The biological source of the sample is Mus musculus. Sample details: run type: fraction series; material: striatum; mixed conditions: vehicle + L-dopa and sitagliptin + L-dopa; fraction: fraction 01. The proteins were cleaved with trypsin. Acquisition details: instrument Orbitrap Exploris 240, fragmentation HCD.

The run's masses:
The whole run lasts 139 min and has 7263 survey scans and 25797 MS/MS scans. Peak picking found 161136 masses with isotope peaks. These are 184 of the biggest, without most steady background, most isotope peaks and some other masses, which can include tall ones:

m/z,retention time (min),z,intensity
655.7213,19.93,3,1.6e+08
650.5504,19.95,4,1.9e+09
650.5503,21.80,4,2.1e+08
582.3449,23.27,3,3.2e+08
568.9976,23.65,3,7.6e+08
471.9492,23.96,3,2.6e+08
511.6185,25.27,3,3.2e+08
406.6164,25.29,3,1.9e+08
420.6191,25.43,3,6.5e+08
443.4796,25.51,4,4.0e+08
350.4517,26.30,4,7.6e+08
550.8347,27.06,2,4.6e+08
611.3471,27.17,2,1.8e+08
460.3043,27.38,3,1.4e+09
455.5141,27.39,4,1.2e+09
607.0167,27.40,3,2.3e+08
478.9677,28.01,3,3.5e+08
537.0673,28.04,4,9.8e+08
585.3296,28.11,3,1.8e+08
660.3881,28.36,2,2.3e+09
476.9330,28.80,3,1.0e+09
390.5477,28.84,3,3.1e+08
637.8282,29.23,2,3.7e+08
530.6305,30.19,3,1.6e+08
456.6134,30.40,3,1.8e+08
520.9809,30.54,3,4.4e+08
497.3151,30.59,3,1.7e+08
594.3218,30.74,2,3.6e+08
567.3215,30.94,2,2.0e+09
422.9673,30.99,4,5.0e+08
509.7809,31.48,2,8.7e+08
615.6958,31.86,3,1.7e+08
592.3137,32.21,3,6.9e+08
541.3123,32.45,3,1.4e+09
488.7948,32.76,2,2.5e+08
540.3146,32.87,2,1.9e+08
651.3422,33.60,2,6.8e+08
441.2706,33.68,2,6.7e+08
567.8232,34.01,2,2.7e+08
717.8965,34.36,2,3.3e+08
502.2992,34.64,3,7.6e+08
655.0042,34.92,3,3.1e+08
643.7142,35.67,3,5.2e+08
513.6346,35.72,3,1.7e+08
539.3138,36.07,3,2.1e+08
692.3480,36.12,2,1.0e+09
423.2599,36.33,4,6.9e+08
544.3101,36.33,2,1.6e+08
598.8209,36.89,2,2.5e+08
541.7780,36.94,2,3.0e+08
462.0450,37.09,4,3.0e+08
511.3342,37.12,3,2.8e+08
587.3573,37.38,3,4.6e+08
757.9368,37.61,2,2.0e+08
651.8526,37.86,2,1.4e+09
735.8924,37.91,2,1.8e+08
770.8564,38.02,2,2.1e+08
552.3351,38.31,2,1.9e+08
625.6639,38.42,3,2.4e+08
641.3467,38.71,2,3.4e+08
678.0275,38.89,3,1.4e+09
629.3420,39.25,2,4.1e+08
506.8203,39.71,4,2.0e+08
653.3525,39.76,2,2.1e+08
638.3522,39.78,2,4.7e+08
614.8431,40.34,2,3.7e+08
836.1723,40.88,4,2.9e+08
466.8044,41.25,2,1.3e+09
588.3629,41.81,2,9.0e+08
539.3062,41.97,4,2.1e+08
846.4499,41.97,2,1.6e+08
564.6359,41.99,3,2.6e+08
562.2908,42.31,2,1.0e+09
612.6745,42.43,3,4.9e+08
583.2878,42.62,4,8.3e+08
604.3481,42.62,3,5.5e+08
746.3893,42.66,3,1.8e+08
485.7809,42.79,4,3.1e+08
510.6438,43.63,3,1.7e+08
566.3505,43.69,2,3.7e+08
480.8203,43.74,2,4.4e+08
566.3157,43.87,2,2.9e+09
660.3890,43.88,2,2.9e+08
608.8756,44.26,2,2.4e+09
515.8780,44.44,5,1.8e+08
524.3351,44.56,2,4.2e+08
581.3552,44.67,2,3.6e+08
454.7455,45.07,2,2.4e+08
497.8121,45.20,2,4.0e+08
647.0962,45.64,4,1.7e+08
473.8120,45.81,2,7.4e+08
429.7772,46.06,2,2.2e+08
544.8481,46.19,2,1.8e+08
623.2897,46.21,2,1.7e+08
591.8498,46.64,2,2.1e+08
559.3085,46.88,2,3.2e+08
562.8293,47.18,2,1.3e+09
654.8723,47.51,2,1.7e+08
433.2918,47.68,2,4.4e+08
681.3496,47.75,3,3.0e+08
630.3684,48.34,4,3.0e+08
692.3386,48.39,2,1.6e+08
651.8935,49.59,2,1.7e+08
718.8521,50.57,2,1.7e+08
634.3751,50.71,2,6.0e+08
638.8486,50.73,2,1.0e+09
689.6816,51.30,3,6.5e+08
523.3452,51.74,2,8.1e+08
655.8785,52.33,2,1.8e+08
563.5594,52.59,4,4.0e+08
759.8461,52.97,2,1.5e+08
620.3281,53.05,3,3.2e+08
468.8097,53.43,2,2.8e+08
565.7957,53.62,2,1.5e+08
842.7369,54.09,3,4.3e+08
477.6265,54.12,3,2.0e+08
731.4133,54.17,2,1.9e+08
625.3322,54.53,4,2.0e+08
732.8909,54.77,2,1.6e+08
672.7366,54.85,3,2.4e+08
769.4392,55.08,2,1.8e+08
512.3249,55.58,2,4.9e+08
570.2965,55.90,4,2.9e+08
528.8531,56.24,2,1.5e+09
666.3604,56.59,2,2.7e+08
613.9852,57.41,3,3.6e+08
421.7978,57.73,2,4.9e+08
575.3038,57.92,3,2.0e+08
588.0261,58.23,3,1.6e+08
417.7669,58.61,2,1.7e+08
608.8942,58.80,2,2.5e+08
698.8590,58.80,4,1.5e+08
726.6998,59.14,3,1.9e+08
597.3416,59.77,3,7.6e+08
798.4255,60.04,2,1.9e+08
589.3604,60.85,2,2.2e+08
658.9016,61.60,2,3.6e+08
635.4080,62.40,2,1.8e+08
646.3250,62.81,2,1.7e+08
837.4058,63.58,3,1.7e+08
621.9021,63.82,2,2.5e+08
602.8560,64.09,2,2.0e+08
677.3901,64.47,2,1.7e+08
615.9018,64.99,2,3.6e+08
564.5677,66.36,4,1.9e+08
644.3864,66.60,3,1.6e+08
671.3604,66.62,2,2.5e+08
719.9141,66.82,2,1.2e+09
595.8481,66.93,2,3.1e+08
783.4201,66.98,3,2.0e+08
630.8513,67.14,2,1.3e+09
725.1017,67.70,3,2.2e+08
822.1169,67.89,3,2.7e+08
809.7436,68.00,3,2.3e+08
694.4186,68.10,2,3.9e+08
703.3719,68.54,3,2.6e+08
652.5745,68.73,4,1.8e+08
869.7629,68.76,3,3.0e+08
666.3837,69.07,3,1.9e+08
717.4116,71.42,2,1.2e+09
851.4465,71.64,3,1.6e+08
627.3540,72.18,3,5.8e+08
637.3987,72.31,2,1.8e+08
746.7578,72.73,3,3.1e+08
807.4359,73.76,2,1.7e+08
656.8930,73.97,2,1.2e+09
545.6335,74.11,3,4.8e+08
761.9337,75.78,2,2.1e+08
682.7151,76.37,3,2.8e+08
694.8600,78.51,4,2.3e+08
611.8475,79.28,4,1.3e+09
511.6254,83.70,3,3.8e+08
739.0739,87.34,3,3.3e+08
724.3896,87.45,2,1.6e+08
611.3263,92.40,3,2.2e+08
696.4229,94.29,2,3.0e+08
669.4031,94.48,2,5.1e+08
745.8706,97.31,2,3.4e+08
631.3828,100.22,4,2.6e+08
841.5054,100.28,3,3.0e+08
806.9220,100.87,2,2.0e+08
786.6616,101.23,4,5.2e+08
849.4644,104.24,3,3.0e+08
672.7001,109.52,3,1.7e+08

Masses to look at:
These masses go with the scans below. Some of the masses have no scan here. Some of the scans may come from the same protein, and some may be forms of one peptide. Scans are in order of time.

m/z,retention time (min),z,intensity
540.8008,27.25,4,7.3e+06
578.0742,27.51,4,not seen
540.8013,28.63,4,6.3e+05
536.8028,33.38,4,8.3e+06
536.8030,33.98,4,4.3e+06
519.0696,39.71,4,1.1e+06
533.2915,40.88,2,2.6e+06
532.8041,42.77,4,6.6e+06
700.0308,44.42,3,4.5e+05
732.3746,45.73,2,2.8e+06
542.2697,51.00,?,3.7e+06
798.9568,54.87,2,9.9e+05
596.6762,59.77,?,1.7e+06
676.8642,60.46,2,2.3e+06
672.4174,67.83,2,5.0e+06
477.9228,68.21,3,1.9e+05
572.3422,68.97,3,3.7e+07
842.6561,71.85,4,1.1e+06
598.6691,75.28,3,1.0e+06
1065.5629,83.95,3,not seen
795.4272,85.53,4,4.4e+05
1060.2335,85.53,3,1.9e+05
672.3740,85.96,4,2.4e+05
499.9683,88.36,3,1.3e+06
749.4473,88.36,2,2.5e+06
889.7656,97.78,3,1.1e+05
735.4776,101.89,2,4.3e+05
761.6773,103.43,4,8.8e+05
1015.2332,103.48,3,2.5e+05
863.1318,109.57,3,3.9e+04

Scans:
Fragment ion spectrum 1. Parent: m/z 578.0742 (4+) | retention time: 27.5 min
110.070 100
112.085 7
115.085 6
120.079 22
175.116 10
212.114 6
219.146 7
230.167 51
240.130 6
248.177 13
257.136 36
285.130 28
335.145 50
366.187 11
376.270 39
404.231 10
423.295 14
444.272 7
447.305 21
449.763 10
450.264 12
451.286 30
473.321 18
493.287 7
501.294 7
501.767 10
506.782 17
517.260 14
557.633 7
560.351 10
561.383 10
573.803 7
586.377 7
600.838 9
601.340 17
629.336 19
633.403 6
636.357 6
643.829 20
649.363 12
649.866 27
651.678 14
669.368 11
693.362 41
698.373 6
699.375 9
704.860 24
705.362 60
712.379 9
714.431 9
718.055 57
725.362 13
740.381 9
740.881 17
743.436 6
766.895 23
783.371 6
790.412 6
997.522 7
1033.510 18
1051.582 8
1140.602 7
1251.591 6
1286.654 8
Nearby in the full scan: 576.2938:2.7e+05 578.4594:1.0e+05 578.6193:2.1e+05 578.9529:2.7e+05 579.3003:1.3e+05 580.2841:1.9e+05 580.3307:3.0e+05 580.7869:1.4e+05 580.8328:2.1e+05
Best hit: (tmt)-SSPQIRNPPSDAVQRAK(tmt) 99%
Protein: Peripheral plasma membrane protein CASK (Cask, O70589)
Annotated peaks: 112.09 [imm. R-NH3], 230.17 [tag ion], 376.27 [y1], 404.23 [b2], 447.31 [y2], 449.76 [b6++], 451.29 [y6++], 506.78 [b7++], 586.38 [y3-NH3], 600.84 [y9++], 601.34 [a4], 629.34 [b4], 649.36 [y10++], 704.86 [b11++], 714.43 [y4-NH3], 740.38 [b12++]

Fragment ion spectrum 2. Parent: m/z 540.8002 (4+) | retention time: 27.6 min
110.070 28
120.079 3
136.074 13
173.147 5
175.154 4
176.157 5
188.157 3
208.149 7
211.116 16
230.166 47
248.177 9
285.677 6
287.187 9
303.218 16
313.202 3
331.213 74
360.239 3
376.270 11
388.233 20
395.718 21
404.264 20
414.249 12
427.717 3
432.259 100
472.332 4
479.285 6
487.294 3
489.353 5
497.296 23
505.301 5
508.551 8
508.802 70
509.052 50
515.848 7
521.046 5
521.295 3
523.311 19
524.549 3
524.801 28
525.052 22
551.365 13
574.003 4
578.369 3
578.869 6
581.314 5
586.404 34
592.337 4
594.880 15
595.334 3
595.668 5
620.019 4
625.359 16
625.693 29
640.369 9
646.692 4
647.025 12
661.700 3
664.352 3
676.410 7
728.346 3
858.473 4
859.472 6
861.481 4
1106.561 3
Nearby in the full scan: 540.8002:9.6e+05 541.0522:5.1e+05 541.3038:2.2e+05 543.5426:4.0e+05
Best hit: (tmt)-M(ox)REM(ox)YSASK(tmt)PLK(tmt) 90%
Protein: Adenosylhomocysteinase (Ahcy, P50247)
Annotated peaks: 136.07 [imm. Y], 230.17 [tag ion], 376.27 [y1], 472.33 [y4++], 489.35 [y2], 505.30 [a2], 515.85 [y5++], 524.80 [precursor-CH4SO++++], 525.05 [precursor-CH4SO++++ isotope], 551.37 [y6++], 586.40 [y3], 594.88 [y7++], 595.33 [y11+++], 595.67 [y11+++ isotope], 676.41 [y8++]

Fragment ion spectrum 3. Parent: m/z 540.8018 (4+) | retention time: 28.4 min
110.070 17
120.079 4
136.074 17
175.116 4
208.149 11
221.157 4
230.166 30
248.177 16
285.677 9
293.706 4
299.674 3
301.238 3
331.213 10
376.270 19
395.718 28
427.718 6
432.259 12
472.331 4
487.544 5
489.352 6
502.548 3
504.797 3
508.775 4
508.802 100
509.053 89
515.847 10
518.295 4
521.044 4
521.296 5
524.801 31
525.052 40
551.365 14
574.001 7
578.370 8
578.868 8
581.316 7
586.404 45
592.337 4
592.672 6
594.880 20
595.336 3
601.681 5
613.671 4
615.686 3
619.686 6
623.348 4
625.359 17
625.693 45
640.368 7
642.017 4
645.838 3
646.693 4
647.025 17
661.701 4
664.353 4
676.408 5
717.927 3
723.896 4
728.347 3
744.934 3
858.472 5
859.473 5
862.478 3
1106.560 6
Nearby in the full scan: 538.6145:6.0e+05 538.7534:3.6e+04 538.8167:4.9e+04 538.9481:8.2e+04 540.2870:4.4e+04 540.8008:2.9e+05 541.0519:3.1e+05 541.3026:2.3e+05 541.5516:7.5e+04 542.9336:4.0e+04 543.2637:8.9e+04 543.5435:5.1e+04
Same precursor as scan 2. Shared peaks include scan 2's y2, y3, y4++, y5++, y6++, y7++, y8++ and y11+++.
Best hit: (tmt)-M(ox)REM(ox)YSASK(tmt)PLK(tmt) 99%
Protein: Adenosylhomocysteinase (Ahcy, P50247)
Annotated peaks: 136.07 [imm. Y], 230.17 [tag ion], 293.71 [y3++], 376.27 [y1], 472.33 [y4++], 489.35 [y2], 515.85 [y5++], 524.80 [precursor-CH4SO++++], 525.05 [precursor-CH4SO++++ isotope], 551.37 [y6++], 586.40 [y3], 594.88 [y7++], 595.34 [y11+++], 676.41 [y8++]

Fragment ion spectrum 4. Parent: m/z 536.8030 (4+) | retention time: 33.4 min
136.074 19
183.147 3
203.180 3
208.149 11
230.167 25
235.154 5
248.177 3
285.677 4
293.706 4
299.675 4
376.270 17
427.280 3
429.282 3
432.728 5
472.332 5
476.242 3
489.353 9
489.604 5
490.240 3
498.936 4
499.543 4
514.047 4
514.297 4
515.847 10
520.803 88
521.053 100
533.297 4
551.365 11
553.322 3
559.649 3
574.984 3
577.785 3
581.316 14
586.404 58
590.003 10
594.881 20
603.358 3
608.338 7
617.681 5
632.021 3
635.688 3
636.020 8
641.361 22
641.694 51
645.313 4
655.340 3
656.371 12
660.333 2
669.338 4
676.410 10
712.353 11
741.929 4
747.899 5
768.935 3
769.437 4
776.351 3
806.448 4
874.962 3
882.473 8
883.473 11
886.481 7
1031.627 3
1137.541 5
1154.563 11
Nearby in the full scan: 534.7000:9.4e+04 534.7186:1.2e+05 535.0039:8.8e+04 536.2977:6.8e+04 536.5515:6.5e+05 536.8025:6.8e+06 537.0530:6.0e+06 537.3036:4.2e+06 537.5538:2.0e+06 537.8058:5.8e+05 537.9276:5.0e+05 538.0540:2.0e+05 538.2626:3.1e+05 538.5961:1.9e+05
Compared with scan 2, the neutral mass is about 15.99 Da lighter. Shared peaks include that scan's y1, y2, y3, y4++, y5++, y6++, y7++ and y8++. Shifted by that mass, divided by the ion's charge: scan 2's y11+++ to 590.00.
Best hit: (tmt)-M(ox)REMYSASK(tmt)PLK(tmt) 99%
Protein: Adenosylhomocysteinase (Ahcy, P50247)
Annotated peaks: 136.07 [imm. Y], 230.17 [tag ion], 293.71 [y3++], 376.27 [y1], 472.33 [y4++], 489.35 [y2], 515.85 [y5++], 520.80 [precursor-CH4SO++++], 521.05 [precursor-CH4SO++++ isotope], 533.30 [b2], 551.37 [y6++], 586.40 [y3], 590.00 [y11+++], 594.88 [y7++], 603.36 [SASK(tmt) internal], 645.31 [b3-NH3], 676.41 [y8++], 741.93 [y9++], 776.35 [b4-NH3], 806.45 [y10++], 1137.54 [b8-CH4SO]

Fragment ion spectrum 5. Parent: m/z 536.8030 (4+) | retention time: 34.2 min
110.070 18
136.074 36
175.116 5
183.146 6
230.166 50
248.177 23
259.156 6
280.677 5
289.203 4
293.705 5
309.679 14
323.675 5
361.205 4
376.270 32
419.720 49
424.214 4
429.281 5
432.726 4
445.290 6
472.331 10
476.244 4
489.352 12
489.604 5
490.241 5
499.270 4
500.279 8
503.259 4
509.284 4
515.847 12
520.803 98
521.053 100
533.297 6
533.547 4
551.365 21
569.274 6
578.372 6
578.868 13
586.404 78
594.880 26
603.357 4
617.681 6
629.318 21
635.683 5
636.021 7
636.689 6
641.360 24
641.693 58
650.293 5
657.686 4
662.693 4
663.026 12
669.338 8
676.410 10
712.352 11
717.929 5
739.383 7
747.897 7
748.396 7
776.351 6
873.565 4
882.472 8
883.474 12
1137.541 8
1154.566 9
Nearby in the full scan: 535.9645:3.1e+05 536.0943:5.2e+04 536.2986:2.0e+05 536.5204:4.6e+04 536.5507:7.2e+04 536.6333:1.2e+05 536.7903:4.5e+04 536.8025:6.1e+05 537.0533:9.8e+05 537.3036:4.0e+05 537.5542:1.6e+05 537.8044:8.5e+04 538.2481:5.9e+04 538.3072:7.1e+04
Same precursor as scan 4. A modification may sit on another residue here, which would move the fragments between the two sites. The peaks in common include scan 4's y2, y3, y3++, y4++, y5++, y6++, y7++ and y8++.
Best hit: (tmt)-MREM(ox)YSASK(tmt)PLK(tmt) 99%
Protein: Adenosylhomocysteinase (Ahcy, P50247)
Annotated peaks: 136.07 [imm. Y], 230.17 [tag ion], 259.16 [b2++], 293.71 [y3++], 323.68 [b3++], 361.21 [b1], 376.27 [y1], 472.33 [y4++], 489.35 [y2], 500.28 [b2-NH3], 515.85 [y5++], 520.80 [precursor-CH4SO++++], 521.05 [precursor-CH4SO++++ isotope], 551.37 [y6++], 586.40 [y3], 594.88 [y7++], 603.36 [SASK(tmt) internal], 629.32 [b3-NH3], 676.41 [y8++], 776.35 [b4-NH3], 1137.54 [b8-CH4SO]

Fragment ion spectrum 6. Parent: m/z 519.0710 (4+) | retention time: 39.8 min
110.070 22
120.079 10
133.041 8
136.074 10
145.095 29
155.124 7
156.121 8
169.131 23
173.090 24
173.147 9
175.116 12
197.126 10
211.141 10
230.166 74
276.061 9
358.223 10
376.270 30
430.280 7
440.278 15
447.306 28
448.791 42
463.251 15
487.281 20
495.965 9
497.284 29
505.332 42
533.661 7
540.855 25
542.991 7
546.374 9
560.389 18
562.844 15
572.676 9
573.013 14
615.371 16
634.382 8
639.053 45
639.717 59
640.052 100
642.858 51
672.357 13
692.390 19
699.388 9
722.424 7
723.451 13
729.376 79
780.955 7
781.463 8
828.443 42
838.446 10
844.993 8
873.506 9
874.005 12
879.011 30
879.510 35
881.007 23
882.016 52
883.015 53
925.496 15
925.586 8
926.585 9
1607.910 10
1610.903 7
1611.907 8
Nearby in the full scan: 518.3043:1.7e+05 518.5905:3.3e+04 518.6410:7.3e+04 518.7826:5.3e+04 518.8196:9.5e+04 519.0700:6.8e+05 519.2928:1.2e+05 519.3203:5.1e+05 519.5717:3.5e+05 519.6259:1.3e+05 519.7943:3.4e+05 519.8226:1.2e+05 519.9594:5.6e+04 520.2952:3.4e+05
Best hit: (tmt)-QYK(tmt)DK(tmt)YLAK(tmt) 90%
Protein: Peripheral plasma membrane protein CASK (Cask, O70589)
Annotated peaks: 136.07 [imm. Y], 230.17 [tag ion], 358.22 [b1], 376.27 [y1], 430.28 [y2-NH3], 447.31 [y2], 497.28 [b4++], 540.86 [y5++], 542.99 [b7+++], 560.39 [y3], 723.45 [y4]

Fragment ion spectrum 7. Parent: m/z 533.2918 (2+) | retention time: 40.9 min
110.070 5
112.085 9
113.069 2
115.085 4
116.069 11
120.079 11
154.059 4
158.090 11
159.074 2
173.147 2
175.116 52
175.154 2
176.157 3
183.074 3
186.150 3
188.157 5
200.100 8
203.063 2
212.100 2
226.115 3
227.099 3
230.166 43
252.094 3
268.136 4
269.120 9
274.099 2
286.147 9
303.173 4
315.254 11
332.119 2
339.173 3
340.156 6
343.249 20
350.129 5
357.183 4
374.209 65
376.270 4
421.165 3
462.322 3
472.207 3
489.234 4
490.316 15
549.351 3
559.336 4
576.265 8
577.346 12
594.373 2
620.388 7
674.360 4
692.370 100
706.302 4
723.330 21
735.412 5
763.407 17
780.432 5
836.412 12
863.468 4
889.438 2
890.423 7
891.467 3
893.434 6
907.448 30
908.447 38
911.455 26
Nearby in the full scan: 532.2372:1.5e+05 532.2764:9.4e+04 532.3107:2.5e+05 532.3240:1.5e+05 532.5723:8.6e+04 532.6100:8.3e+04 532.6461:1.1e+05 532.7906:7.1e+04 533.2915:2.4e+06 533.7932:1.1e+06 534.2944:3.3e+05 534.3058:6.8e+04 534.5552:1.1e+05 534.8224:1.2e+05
Best hit: (tmt)-LFSDAQR 99%
Protein: Phospholipid-transporting ATPase ABCA1 (Abca1, P41233)
Annotated peaks: 112.09 [imm. R-NH3], 120.08 [imm. F], 158.09 [y1-NH3], 175.12 [y1], 200.10 [AQ internal], 203.06 [SD internal], 230.17 [tag ion], 274.10 [SDA internal], 286.15 [y2-NH3], 303.17 [y2], 315.25 [a1], 332.12 [FSD-H2O internal], 343.25 [b1], 350.13 [FSD internal], 357.18 [y3-NH3], 374.21 [y3], 421.17 [FSDA internal], 462.32 [a2], 472.21 [y4-NH3], 489.23 [y4], 490.32 [b2], 549.35 [a3], 559.34 [b3-H2O], 576.27 [y5], 577.35 [b3], 674.36 [b4-H2O], 692.37 [b4], 706.30 [y6-NH3], 723.33 [y6], 735.41 [a5], 763.41 [b5], 863.47 [a6], 891.47 [b6]

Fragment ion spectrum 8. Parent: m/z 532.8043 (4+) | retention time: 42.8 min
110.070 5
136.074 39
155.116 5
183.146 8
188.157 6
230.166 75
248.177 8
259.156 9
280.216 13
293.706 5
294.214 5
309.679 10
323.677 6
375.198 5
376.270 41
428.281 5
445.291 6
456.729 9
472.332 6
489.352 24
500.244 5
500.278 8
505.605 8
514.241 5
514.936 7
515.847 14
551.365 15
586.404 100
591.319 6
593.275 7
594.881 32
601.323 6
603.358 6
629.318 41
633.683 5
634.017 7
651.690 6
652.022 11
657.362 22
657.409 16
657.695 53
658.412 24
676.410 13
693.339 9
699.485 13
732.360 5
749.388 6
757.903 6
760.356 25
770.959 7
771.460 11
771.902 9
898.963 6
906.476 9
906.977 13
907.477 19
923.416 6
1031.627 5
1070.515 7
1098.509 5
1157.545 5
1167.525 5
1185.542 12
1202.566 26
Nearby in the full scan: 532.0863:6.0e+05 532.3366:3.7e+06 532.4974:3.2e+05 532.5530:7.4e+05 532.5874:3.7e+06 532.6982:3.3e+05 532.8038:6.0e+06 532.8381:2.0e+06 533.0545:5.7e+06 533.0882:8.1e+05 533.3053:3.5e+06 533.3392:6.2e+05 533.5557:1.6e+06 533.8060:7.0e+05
Compared with scan 4, the neutral mass is about 15.99 Da lighter. Shared peaks include that scan's y2, y3, y3++, y4++, y5++, y6++, y7++ and y8++.
Best hit: (tmt)-MREMYSASK(tmt)PLK(tmt) 99%
Protein: Adenosylhomocysteinase (Ahcy, P50247)
Annotated peaks: 136.07 [imm. Y], 230.17 [tag ion], 259.16 [b2++], 293.71 [y3++], 323.68 [b3++], 376.27 [y1], 445.29 [SK(tmt) internal], 472.33 [y4++], 489.35 [y2], 500.28 [b2-NH3], 514.24 [b6++], 514.94 [b9+++], 515.85 [y5++], 551.37 [y6++], 586.40 [y3], 593.28 [b8++], 594.88 [y7++], 603.36 [SASK(tmt) internal], 629.32 [b3-NH3], 676.41 [y8++], 760.36 [b4-NH3], 771.90 [b9++], 923.42 [b5-NH3], 1070.52 [a7], 1098.51 [b7], 1157.55 [a8], 1167.53 [b8-H2O], 1185.54 [b8]

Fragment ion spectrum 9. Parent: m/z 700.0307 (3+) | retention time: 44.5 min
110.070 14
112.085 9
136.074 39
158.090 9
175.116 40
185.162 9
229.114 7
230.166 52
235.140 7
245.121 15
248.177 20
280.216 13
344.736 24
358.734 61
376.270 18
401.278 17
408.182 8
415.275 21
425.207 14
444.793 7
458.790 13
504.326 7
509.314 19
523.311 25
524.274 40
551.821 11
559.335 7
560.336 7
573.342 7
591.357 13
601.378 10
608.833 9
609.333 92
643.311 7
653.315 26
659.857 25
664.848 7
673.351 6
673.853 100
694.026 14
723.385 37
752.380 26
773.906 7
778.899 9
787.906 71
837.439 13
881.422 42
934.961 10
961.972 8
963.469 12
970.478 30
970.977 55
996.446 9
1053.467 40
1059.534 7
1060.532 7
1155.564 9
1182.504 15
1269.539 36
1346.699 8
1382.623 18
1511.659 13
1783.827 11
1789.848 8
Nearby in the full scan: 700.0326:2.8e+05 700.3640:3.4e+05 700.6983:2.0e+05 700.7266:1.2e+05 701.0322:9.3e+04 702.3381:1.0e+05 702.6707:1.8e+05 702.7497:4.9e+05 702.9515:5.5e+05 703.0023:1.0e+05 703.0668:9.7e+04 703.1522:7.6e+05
Best hit: (tmt)-K(tmt)EISEGDEVEVYSR 99%
Protein: RNA-binding protein FXR1 (Fxr1, Q61584)
Annotated peaks: 112.09 [imm. R-NH3], 136.07 [imm. Y], 158.09 [y1-NH3], 175.12 [y1], 229.11 [EV internal], 230.17 [tag ion], 245.12 [y2-NH3], 358.73 [b2++], 408.18 [y3-NH3], 415.28 [b3++], 425.21 [y3], 458.79 [b4++], 523.31 [b5++], 524.27 [y4], 551.82 [b6++], 609.33 [b7++], 653.32 [y5], 664.85 [b8-H2O++], 673.85 [b8++], 694.03 [precursor-H2O+++], 723.39 [b9++], 752.38 [y6], 778.90 [b10-H2O++], 787.91 [b10++], 837.44 [b11++], 881.42 [y7], 996.45 [y8], 1053.47 [y9], 1182.50 [y10], 1269.54 [y11], 1346.70 [b8], 1382.62 [y12], 1511.66 [y13]

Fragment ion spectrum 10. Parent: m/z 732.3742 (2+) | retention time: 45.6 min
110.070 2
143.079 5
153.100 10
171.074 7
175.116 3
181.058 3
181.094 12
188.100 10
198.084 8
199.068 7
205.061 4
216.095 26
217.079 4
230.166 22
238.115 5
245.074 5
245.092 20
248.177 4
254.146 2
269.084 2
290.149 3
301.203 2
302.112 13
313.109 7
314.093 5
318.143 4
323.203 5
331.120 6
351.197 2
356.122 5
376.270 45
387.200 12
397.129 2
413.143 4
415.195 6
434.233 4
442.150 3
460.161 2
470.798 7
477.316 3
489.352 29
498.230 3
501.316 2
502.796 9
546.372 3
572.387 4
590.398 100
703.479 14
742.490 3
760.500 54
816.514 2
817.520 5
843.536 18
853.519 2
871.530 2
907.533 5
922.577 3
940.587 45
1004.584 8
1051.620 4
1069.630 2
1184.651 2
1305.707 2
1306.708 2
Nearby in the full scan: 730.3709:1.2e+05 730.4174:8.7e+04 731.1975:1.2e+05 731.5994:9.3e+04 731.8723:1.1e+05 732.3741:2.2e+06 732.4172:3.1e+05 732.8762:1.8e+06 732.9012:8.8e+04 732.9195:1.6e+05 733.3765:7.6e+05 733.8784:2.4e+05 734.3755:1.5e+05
Best hit: NTDEPM(ox)GITLK(tmt) 99%
Protein: Peripheral plasma membrane protein CASK (Cask, O70589)
Annotated peaks: 188.10 [a2], 198.08 [b2-H2O], 199.07 [b2-NH3], 205.06 [M(ox)G internal], 216.10 [b2], 217.08 [TD internal], 230.17 [tag ion], 245.07 [DE internal], 245.09 [PM(ox) internal], 302.11 [PM(ox)G internal], 313.11 [b3-H2O], 314.09 [b3-NH3], 318.14 [M(ox)GI internal], 331.12 [b3], 376.27 [y1], 415.20 [PM(ox)GI internal], 442.15 [b4-H2O], 460.16 [b4], 470.80 [y7-CH4SO++], 489.35 [y2], 502.80 [y7++], 572.39 [y3-H2O], 590.40 [y3], 703.48 [y4], 742.49 [y5-H2O], 760.50 [y5], 843.54 [y6-CH4SO], 907.53 [y6], 940.59 [y7-CH4SO], 1004.58 [y7], 1069.63 [y8-CH4SO], 1184.65 [y9-CH4SO]

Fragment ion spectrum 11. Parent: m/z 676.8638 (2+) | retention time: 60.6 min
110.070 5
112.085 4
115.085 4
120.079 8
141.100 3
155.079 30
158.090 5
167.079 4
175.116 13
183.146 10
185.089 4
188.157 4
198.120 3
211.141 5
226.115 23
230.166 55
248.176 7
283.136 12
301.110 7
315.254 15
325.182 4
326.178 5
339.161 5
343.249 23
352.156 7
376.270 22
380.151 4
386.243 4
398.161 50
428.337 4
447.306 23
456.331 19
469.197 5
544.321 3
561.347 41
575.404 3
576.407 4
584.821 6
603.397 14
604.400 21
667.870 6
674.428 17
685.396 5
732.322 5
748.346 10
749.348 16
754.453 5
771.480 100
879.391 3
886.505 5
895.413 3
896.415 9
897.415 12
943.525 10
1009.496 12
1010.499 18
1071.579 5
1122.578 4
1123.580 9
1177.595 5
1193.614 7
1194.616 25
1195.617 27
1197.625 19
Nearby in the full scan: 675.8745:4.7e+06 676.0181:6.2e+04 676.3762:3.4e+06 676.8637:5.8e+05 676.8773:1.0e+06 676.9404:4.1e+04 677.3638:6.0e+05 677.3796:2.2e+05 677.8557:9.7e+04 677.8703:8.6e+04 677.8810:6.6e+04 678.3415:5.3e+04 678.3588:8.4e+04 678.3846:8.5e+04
Best hit: (ac)-AAPGAGDPLNAK(tmt) 99%
Protein: Cytochrome c oxidase assembly factor 3 homolog, mitochondrial (Coa3, Q9D2R6)
Annotated peaks: 167.08 [b2-H2O], 185.09 [b2], 226.12 [APG internal], 230.17 [tag ion], 283.14 [PGAG internal], 301.11 [GAGD internal], 325.18 [PLN internal], 339.16 [b4], 376.27 [y1], 398.16 [PGAGD internal], 447.31 [y2], 544.32 [y3-NH3], 561.35 [y3], 584.82 [y10++], 674.43 [y4], 754.45 [y5-NH3], 771.48 [y5], 886.51 [y6], 943.53 [y7], 1071.58 [y9]

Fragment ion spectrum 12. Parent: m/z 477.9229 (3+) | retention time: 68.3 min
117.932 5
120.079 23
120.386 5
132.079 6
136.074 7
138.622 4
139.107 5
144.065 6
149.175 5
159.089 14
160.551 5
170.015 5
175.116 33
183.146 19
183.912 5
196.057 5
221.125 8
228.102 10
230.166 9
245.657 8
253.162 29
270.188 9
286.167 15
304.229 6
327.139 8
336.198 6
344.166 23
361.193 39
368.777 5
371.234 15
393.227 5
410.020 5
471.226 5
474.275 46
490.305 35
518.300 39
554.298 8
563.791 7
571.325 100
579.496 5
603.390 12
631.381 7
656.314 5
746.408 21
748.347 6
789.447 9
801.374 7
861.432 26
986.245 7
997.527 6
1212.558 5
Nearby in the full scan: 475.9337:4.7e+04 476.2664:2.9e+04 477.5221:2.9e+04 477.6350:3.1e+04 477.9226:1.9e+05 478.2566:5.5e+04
Best hit: IRTFLDDPIWR 99%
Protein: Cytoplasmic FMR1-interacting protein 1 (Cyfip1, Q7TMB8)
Annotated peaks: 120.08 [imm. F], 159.09 [imm. W], 175.12 [y1], 253.16 [b2-NH3], 270.19 [b2], 286.17 [y4++], 344.17 [y2-NH3], 361.19 [y2], 371.23 [b3], 474.28 [y3], 490.31 [a4], 518.30 [b4], 554.30 [y4-NH3], 571.33 [y4], 603.39 [a5], 631.38 [b5], 746.41 [b6], 801.37 [y6], 861.43 [b7]

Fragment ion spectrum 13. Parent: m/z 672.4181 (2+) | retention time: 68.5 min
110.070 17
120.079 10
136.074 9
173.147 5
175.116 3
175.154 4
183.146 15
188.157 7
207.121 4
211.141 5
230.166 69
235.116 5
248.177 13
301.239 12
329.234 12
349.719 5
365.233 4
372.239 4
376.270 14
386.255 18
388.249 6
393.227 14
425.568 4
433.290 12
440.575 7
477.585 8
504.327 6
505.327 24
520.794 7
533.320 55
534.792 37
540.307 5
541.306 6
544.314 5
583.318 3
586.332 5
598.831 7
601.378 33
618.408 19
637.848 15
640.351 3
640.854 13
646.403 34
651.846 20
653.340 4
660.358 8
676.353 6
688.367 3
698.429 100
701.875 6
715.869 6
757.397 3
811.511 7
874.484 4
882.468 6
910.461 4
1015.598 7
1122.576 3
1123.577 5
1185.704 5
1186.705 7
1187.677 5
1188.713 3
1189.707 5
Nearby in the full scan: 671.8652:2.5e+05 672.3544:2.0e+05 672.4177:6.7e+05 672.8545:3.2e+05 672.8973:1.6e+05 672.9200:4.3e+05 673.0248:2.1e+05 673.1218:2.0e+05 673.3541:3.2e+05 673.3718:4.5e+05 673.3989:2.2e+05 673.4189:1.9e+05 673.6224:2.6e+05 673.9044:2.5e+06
Best hit: (tmt)-VGFLPPAGK(tmt) 99%
Protein: Acylamino-acid-releasing enzyme (Apeh, Q8R146)
Annotated peaks: 120.08 [imm. F], 183.15 [LP-CO internal], 211.14 [LP internal], 230.17 [tag ion], 301.24 [a1], 329.23 [b1], 349.72 [y5++], 376.27 [y1], 386.26 [b2], 433.29 [y2], 504.33 [y3], 505.33 [a3], 533.32 [b3], 601.38 [y4], 618.41 [a4], 646.40 [b4], 698.43 [y5], 811.51 [y6], 1015.60 [y8]

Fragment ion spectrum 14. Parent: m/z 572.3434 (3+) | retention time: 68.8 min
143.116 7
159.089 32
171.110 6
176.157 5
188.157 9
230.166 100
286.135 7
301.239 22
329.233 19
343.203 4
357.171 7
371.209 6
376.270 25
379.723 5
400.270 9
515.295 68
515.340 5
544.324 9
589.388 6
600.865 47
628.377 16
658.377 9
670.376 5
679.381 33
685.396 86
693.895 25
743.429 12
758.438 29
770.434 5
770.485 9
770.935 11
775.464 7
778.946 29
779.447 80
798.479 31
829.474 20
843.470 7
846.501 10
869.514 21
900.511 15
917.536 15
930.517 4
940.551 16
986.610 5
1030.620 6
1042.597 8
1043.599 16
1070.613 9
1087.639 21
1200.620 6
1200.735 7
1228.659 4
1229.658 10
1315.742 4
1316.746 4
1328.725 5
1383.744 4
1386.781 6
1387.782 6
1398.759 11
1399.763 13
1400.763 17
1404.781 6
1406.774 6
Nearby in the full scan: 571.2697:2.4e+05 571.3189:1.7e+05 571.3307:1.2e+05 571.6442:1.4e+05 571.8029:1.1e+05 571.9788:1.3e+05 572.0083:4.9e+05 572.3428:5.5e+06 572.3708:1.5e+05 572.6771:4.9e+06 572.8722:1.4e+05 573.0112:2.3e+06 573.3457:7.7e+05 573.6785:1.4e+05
Best hit: (tmt)-VADIGLAAWGRK(tmt) 99%
Protein: Adenosylhomocysteinase (Ahcy, P50247)
Annotated peaks: 143.12 [IG-CO internal], 159.09 [imm. W], 171.11 [IG internal], 230.17 [tag ion], 286.14 [DIG internal], 301.24 [a1], 329.23 [b1], 357.17 [ADIG internal], 376.27 [y1], 379.72 [y4-NH3++], 400.27 [b2], 515.30 [b3], 515.34 [y2-NH3], 544.32 [y8++], 589.39 [y3], 600.87 [y9++], 628.38 [b4], 658.38 [y10++], 670.38 [b11++], 685.40 [b5], 693.90 [y11++], 758.44 [y4-NH3], 770.49 [a6], 775.46 [y4], 798.48 [b6], 829.47 [y5-NH3], 846.50 [y5], 869.51 [b7], 900.51 [y6-NH3], 917.54 [y6], 940.55 [b8], 1030.62 [y7], 1070.61 [y8-NH3], 1087.64 [y8], 1315.74 [y10], 1316.75 [y10 isotope], 1386.78 [y11], 1387.78 [y11 isotope]

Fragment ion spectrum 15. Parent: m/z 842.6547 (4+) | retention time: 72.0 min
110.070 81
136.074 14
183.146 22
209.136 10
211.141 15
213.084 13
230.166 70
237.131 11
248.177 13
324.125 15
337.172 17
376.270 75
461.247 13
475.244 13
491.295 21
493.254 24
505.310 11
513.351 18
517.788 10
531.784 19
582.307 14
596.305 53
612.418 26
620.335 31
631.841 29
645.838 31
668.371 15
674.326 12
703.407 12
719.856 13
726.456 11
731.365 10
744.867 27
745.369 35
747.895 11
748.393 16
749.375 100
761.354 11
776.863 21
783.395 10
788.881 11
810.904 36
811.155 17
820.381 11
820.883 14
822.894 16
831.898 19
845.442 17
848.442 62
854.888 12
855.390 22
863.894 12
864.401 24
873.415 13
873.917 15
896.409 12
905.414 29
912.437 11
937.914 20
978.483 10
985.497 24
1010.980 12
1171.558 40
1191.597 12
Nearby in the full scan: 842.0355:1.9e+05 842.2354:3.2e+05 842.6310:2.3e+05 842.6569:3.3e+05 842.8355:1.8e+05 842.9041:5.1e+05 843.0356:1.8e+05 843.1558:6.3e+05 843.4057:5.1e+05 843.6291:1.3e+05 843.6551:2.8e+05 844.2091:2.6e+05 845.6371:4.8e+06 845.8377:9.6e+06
Best hit: (tmt)-DGRDYIIEVM(ox)DSSM(ox)PLIGEHVEEDK(tmt) 99%
Protein: Synapsin-3 (Syn3, Q8JZP2)
Annotated peaks: 110.07 [imm. H], 136.07 [imm. Y], 183.15 [PL-CO internal], 209.14 [HV-CO internal], 211.14 [PL internal], 230.17 [tag ion], 237.13 [HV internal], 324.13 [GEH internal], 337.17 [b4++], 376.27 [y1], 475.24 [b6++], 491.30 [y2], 493.25 [y6++], 531.78 [b7++], 596.31 [b8++], 620.34 [y3], 645.84 [b9++], 731.37 [y4-H2O], 747.90 [y11++], 748.39 [y11++ isotope], 749.38 [y4], 776.86 [b11++], 820.38 [b12++], 820.88 [b12++ isotope], 848.44 [y5], 854.89 [b13-H2O++], 855.39 [b13-NH3++], 863.89 [b13++], 864.40 [b13++ isotope], 985.50 [y6], 1171.56 [y8], 1191.60 [b8]

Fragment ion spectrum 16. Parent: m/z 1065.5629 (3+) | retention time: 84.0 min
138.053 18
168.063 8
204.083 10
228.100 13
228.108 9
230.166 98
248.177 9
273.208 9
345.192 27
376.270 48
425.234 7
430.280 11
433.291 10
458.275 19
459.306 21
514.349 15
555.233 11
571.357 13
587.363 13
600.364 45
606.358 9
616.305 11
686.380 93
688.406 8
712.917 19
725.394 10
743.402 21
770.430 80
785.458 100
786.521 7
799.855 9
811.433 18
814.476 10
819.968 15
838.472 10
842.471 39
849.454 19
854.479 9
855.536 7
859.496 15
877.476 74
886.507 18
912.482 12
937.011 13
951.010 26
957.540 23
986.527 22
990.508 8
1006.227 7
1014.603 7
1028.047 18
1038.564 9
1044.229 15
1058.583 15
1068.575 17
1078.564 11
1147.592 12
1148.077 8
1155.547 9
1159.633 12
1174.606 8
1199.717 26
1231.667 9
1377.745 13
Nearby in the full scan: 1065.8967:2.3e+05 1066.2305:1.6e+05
Best hit: (tmt)-DLLN(deam)GVK(tmt)PQDVDFATTATPTQM(ox)K(tmt) 98%
Protein: CCA tRNA nucleotidyltransferase 1, mitochondrial (Trnt1, Q8K1J6)
Annotated peaks: 230.17 [tag ion], 345.19 [b1], 376.27 [y1], 425.23 [y5++], 430.28 [a2], 458.28 [b2], 459.31 [y2-CH4SO], 514.35 [GVK(tmt) internal], 555.23 [PQDVD internal], 571.36 [b3], 587.36 [y3-CH4SO], 600.36 [b7++], 686.38 [b4], 688.41 [y4-CH4SO], 712.92 [b9++], 725.39 [b5-H2O], 743.40 [b5], 770.43 [b10++], 785.46 [y5-CH4SO], 814.48 [a6], 819.97 [b11++], 842.47 [b6], 849.45 [y5], 877.48 [b12++], 886.51 [y6-CH4SO], 951.01 [b13++], 957.54 [y7-CH4SO], 986.53 [b14++], 1028.05 [b15-H2O++], 1044.23 [precursor-CH4SO+++], 1058.58 [y8-CH4SO], 1078.56 [b16-H2O++], 1159.63 [y9-CH4SO], 1199.72 [b7], 1377.75 [y11-CH4SO]

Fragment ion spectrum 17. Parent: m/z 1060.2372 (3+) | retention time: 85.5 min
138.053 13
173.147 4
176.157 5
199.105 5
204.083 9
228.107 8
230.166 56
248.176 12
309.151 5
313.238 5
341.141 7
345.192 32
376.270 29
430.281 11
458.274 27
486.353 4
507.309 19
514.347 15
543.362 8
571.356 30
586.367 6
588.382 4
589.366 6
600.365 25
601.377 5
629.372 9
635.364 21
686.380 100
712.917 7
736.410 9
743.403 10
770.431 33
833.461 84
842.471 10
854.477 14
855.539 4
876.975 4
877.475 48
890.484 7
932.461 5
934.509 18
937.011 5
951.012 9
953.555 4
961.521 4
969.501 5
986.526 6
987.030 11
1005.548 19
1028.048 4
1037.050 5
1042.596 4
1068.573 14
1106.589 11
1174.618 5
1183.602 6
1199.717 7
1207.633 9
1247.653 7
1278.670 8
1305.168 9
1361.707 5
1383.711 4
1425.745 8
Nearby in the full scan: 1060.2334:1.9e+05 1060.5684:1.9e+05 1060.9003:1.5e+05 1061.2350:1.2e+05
Compared with scan 16, the neutral mass is about 15.98 Da lighter. The peaks in common include scan 16's b7, b7++, b9++, b10++, b12++, b13++, b14++ and y1. Shifted by that mass: scan 16's y5 to 833.46.
Best hit: (tmt)-DLLN(deam)GVK(tmt)PQDVDFATTATPTQMK(tmt) 99%
Protein: CCA tRNA nucleotidyltransferase 1, mitochondrial (Trnt1, Q8K1J6)
Annotated peaks: 199.11 [TP internal], 230.17 [tag ion], 341.14 [PQD internal], 345.19 [b1], 376.27 [y1], 430.28 [a2], 458.27 [b2], 507.31 [y2], 514.35 [GVK(tmt) internal], 543.36 [a3], 571.36 [b3], 600.37 [b7++], 629.37 [N(deam)GVK(tmt) internal], 635.36 [y3], 686.38 [b4], 712.92 [b9++], 736.41 [y4], 743.40 [b5], 770.43 [b10++], 833.46 [y5], 842.47 [b6], 877.48 [b12++], 934.51 [y6], 951.01 [b13++], 986.53 [b14++], 987.03 [b14++ isotope], 1005.55 [y7], 1028.05 [b15-H2O++], 1037.05 [b15++], 1106.59 [y8], 1199.72 [b7], 1207.63 [y9], 1278.67 [y10], 1425.75 [y11]

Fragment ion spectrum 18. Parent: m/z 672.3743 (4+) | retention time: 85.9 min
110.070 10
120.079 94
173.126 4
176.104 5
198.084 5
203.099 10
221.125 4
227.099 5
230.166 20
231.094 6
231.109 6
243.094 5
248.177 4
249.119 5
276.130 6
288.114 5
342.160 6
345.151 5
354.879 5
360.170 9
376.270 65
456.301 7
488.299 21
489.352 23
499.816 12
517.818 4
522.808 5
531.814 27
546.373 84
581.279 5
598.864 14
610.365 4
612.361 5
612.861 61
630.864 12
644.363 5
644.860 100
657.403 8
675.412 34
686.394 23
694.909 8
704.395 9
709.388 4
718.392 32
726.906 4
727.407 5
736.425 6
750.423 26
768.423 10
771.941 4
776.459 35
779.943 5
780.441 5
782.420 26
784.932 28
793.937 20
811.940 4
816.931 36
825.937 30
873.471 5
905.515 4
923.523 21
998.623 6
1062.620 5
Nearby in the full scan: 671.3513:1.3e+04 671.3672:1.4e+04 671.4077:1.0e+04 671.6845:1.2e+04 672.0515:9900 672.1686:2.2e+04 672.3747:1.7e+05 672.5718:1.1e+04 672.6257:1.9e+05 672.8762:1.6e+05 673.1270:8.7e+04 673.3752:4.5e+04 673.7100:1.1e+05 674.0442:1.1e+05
Best hit: (tmt)-M(ox)K(tmt)LQSPEFQSLFTEGLK(tmt) 99%
Protein: CCA tRNA nucleotidyltransferase 1, mitochondrial (Trnt1, Q8K1J6)
Annotated peaks: 120.08 [imm. F], 203.10 [TE-CO internal], 221.13 [FT-CO internal], 227.10 [PE internal], 230.17 [tag ion], 231.09 [TE internal], 231.11 [FT-H2O internal], 249.12 [FT internal], 276.13 [FQ internal], 288.11 [TEG internal], 376.27 [y1], 488.30 [b4++], 489.35 [y2], 522.81 [b5-H2O++], 531.81 [b5++], 546.37 [y3], 644.86 [b7++], 657.40 [y4-H2O], 675.41 [y4], 709.39 [b8-H2O++], 718.39 [b8++], 776.46 [y5], 782.42 [b9++], 816.93 [b10-H2O++], 825.94 [b10++], 873.47 [b11-H2O++], 905.52 [y6-H2O], 923.52 [y6], 998.62 [b5-CH4SO], 1062.62 [b5]

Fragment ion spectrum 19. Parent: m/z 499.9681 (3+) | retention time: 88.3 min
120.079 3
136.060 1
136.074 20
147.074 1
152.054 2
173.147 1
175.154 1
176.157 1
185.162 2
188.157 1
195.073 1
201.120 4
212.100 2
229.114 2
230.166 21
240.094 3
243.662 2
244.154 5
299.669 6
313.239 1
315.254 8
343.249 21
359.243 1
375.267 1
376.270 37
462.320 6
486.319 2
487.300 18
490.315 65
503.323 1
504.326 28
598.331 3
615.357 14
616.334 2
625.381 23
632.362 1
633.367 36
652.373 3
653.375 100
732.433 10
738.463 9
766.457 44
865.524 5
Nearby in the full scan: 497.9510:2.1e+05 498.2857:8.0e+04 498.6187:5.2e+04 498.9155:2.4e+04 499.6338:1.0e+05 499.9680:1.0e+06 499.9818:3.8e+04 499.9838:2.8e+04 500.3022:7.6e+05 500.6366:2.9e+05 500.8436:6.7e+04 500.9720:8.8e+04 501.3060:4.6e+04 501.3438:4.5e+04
Best hit: (tmt)-IFYLVEQK(tmt) 99%
Protein: Histidine--tRNA ligase, mitochondrial (Hars2, Q99KK9)
Annotated peaks: 120.08 [imm. F], 136.07 [imm. Y], 201.12 [VE-CO internal], 229.11 [VE internal], 230.17 [tag ion], 244.15 [y2-NH3++], 315.25 [a1], 343.25 [b1], 359.24 [y1-NH3], 376.27 [y1], 462.32 [a2], 486.32 [y2-H2O], 487.30 [y2-NH3], 490.32 [b2], 504.33 [y2], 615.36 [y3-H2O], 616.33 [y3-NH3], 625.38 [a3], 633.37 [y3], 653.38 [b3], 732.43 [y4], 738.46 [a4], 766.46 [b4], 865.52 [b5]

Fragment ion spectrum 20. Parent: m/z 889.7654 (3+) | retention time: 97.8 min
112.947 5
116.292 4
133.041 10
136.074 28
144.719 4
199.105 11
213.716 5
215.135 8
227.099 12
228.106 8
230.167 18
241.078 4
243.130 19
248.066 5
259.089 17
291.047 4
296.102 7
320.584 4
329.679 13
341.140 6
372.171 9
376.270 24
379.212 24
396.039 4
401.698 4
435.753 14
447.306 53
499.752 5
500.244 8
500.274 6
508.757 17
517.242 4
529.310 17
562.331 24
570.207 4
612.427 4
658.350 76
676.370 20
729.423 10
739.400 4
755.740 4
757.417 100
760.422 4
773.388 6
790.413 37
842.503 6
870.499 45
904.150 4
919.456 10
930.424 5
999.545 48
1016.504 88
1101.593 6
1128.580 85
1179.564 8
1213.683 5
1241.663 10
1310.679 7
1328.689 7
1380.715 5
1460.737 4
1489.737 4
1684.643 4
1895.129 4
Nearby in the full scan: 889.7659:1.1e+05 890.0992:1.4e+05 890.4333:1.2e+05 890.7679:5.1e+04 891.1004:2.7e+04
Best hit: (tmt)-AK(succ)EVLEEISC(cam)YPENNDAK(tmt) 90%
Protein: Peripheral plasma membrane protein CASK (Cask, O70589)
Annotated peaks: 133.04 [imm. C(cam)], 136.07 [imm. Y], 199.11 [PE-CO internal], 215.14 [LE-CO internal], 227.10 [PE internal], 230.17 [tag ion], 241.08 [EE-H2O internal], 243.13 [LE internal], 248.07 [SC(cam) internal], 259.09 [EE internal], 329.68 [b3++], 341.14 [PEN internal], 372.17 [LEE internal], 376.27 [y1], 379.21 [b4++], 435.75 [b5++], 447.31 [y2], 499.75 [y7-H2O++], 500.24 [y7-NH3++], 500.27 [b6++], 508.76 [y7++], 529.31 [b2], 562.33 [y3], 570.21 [PENND internal], 658.35 [b3], 676.37 [y4], 729.42 [a4], 739.40 [b4-H2O], 757.42 [b4], 773.39 [y5-NH3], 790.41 [y5], 842.50 [a5], 870.50 [b5], 919.46 [y6], 999.55 [b6], 1016.50 [y7], 1128.58 [b7], 1179.56 [y8], 1241.66 [b8], 1310.68 [b9-H2O], 1328.69 [b9]

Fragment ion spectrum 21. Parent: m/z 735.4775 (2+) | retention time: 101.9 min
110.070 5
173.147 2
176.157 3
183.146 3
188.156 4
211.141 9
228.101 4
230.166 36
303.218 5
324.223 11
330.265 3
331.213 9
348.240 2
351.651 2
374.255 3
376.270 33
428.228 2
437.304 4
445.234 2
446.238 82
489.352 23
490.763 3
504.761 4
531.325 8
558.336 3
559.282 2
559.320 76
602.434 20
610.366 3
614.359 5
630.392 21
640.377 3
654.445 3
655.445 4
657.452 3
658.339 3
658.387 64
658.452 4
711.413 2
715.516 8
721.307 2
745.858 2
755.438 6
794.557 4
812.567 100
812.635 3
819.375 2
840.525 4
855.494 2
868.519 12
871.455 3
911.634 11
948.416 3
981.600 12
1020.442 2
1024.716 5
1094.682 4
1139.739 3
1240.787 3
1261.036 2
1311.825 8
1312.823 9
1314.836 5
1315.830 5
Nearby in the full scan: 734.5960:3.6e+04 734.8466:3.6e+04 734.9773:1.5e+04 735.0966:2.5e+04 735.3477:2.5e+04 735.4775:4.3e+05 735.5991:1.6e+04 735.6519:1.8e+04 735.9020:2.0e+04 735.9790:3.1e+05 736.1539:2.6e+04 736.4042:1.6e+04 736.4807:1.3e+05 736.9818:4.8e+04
Best hit: (tmt)-TDLVPLLLK(tmt) 99%
Protein: Ankyrin repeat domain-containing protein 27 (Ankrd27, Q3UMR0)
Annotated peaks: 183.15 [PL-CO internal], 211.14 [PL internal], 230.17 [tag ion], 303.22 [a1], 324.22 [PLL internal], 331.21 [b1], 376.27 [y1], 428.23 [b2-H2O], 437.30 [PLLL internal], 446.24 [b2], 489.35 [y2], 531.33 [a3], 559.32 [b3], 602.43 [y3], 630.39 [a4], 640.38 [b4-H2O], 658.39 [b4], 715.52 [y4], 755.44 [b5], 812.57 [y5], 840.53 [a6], 868.52 [b6], 911.63 [y6], 981.60 [b7], 1024.72 [y7], 1094.68 [b8], 1139.74 [y8]
Likely also present: (tmt)-EC(cam)NSVEALM(ox)EC(cam)C(cam)VNALVTSFK(tmt), charge 4, m/z 734.60; its peaks: 610.37 [y3], 711.41 [y4], 819.38 [b5], 948.42 [b6]

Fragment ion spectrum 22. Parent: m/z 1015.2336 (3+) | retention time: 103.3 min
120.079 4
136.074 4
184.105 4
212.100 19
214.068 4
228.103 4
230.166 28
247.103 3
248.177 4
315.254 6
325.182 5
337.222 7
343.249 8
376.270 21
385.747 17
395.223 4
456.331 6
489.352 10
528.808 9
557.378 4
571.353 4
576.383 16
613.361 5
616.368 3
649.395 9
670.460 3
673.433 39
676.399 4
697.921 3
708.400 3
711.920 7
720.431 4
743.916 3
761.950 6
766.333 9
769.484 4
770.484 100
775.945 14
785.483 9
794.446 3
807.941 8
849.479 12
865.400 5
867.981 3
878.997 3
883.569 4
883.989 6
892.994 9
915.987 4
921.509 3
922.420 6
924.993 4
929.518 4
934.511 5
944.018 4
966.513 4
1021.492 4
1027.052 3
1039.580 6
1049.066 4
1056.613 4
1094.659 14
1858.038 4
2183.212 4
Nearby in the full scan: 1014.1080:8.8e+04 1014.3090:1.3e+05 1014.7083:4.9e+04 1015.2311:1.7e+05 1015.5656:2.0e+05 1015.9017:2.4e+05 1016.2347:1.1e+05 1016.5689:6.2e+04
Best hit: (tmt)-LLTIDRDLM(ox)VAQFSTPNLPPSLK(tmt) 99%
Protein: Acylamino-acid-releasing enzyme (Apeh, Q8R146)
Annotated peaks: 120.08 [imm. F], 184.11 [PN-CO internal], 212.10 [PN internal], 230.17 [tag ion], 315.25 [a1], 325.18 [PNL internal], 337.22 [y4++], 343.25 [b1], 376.27 [y1], 385.75 [y5++], 395.22 [LPPS internal], 456.33 [b2], 489.35 [y2], 528.81 [b7++], 557.38 [b3], 576.38 [y3], 670.46 [b4], 673.43 [y4], 708.40 [b10++], 743.92 [b11++], 770.48 [y5], 785.48 [b5], 807.94 [b12++], 883.57 [y6], 915.99 [b14-H2O++], 924.99 [b14++], 966.51 [b15-H2O++], 1039.58 [b7-NH3], 1056.61 [b7], 1094.66 [y8]

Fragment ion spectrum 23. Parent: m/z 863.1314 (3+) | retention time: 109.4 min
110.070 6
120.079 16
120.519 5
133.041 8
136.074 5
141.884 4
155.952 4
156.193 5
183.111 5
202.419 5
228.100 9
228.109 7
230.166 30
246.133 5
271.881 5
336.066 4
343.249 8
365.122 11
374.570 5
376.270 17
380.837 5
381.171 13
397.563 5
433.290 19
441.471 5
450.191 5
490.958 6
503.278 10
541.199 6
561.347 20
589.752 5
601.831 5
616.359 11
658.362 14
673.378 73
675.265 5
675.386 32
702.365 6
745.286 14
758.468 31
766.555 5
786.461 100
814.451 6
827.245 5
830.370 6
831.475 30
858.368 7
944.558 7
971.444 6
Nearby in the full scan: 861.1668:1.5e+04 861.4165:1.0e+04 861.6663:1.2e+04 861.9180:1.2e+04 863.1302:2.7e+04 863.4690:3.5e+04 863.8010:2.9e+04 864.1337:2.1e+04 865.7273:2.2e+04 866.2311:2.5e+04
Best hit: (tmt)-LC(cam)LGIPPGEC(cam)FGLLGVNGAGK(tmt) 50%; alternatively (tmt)-IC(cam)IGIPPGEC(cam)FGLLGVNGAGK(tmt) 50%
Protein: Phospholipid-transporting ATPase ABCA1 (Abca1, P41233) (or a close relative)
Annotated peaks for the first candidate: 120.08 [imm. F], 133.04 [imm. C(cam)], 230.17 [tag ion], 343.25 [b1], 365.12 [C(cam)FG internal], 376.27 [y1], 381.17 [PPGE internal], 433.29 [y2], 503.28 [b2], 541.20 [PPGEC(cam) internal], 561.35 [y4], 616.36 [b3], 658.36 [y5-NH3], 673.38 [b4], 675.39 [y5], 758.47 [a5], 786.46 [b5], 814.45 [y7-NH3], 831.48 [y7], 944.56 [y8]

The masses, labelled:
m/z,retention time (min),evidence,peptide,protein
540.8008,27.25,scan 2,(tmt)-M(ox)REM(ox)YSASK(tmt)PLK(tmt),Ahcy
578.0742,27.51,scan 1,(tmt)-SSPQIRNPPSDAVQRAK(tmt),Cask
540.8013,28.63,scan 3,(tmt)-M(ox)REM(ox)YSASK(tmt)PLK(tmt),Ahcy
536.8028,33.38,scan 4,(tmt)-M(ox)REMYSASK(tmt)PLK(tmt),Ahcy
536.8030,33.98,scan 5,(tmt)-MREM(ox)YSASK(tmt)PLK(tmt),Ahcy
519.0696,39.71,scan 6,(tmt)-QYK(tmt)DK(tmt)YLAK(tmt),Cask
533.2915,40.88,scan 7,(tmt)-LFSDAQR,Abca1
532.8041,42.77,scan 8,(tmt)-MREMYSASK(tmt)PLK(tmt),Ahcy
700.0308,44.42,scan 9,(tmt)-K(tmt)EISEGDEVEVYSR,Fxr1
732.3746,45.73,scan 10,NTDEPM(ox)GITLK(tmt),Cask
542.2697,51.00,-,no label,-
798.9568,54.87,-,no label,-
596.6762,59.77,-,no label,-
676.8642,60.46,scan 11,(ac)-AAPGAGDPLNAK(tmt),Coa3
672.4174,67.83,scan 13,(tmt)-VGFLPPAGK(tmt),Apeh
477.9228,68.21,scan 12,IRTFLDDPIWR,Cyfip1
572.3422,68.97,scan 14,(tmt)-VADIGLAAWGRK(tmt),Ahcy
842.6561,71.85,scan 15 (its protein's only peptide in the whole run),(tmt)-DGRDYIIEVM(ox)DSSM(ox)PLIGEHVEEDK(tmt),Syn3 (rests on one peptide)
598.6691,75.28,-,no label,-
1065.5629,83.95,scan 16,(tmt)-DLLN(deam)GVK(tmt)PQDVDFATTATPTQM(ox)K(tmt),Trnt1
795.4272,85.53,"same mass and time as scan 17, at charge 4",(tmt)-DLLN(deam)GVK(tmt)PQDVDFATTATPTQMK(tmt),Trnt1
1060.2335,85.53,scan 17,(tmt)-DLLN(deam)GVK(tmt)PQDVDFATTATPTQMK(tmt),Trnt1
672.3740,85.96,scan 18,(tmt)-M(ox)K(tmt)LQSPEFQSLFTEGLK(tmt),Trnt1
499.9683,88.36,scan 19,(tmt)-IFYLVEQK(tmt),Hars2
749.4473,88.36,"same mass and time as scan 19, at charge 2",(tmt)-IFYLVEQK(tmt),Hars2
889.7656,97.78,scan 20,(tmt)-AK(succ)EVLEEISC(cam)YPENNDAK(tmt),Cask
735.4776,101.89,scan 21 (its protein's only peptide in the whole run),(tmt)-TDLVPLLLK(tmt),Ankrd27 (rests on one peptide)
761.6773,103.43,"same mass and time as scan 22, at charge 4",(tmt)-LLTIDRDLM(ox)VAQFSTPNLPPSLK(tmt),Apeh
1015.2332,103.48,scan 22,(tmt)-LLTIDRDLM(ox)VAQFSTPNLPPSLK(tmt),Apeh
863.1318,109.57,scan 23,(tmt)-LC(cam)LGIPPGEC(cam)FGLLGVNGAGK(tmt) (I or L uncertain),Abca1 (or a close relative)

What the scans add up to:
- Scans 1, 6, 10 and 20: 4 peptides of Peripheral plasma membrane protein CASK (Cask, O70589). These scans cover residues 394-426, 496-506 and 707-715 of its 926 residues.
- Scans 2, 3, 4, 5, 8 and 14: 2 peptides of Adenosylhomocysteinase (Ahcy, P50247). These scans cover residues 9-20 and 35-46 of its 432 residues.
- Scans 7 and 23: 2 peptides of Phospholipid-transporting ATPase ABCA1 (Abca1, P41233). These scans cover residues 105-111 and 1932-1952 of its 2261 residues. 1 of the peptides could also come from a close relative.
- Scans 13 and 22: 2 peptides of Acylamino-acid-releasing enzyme (Apeh, Q8R146). These scans cover residues 412-443 of its 732 residues.
- Scans 16, 17 and 18: 2 peptides of CCA tRNA nucleotidyltransferase 1, mitochondrial (Trnt1, Q8K1J6). These scans cover residues 30-46 and 68-90 of its 434 residues.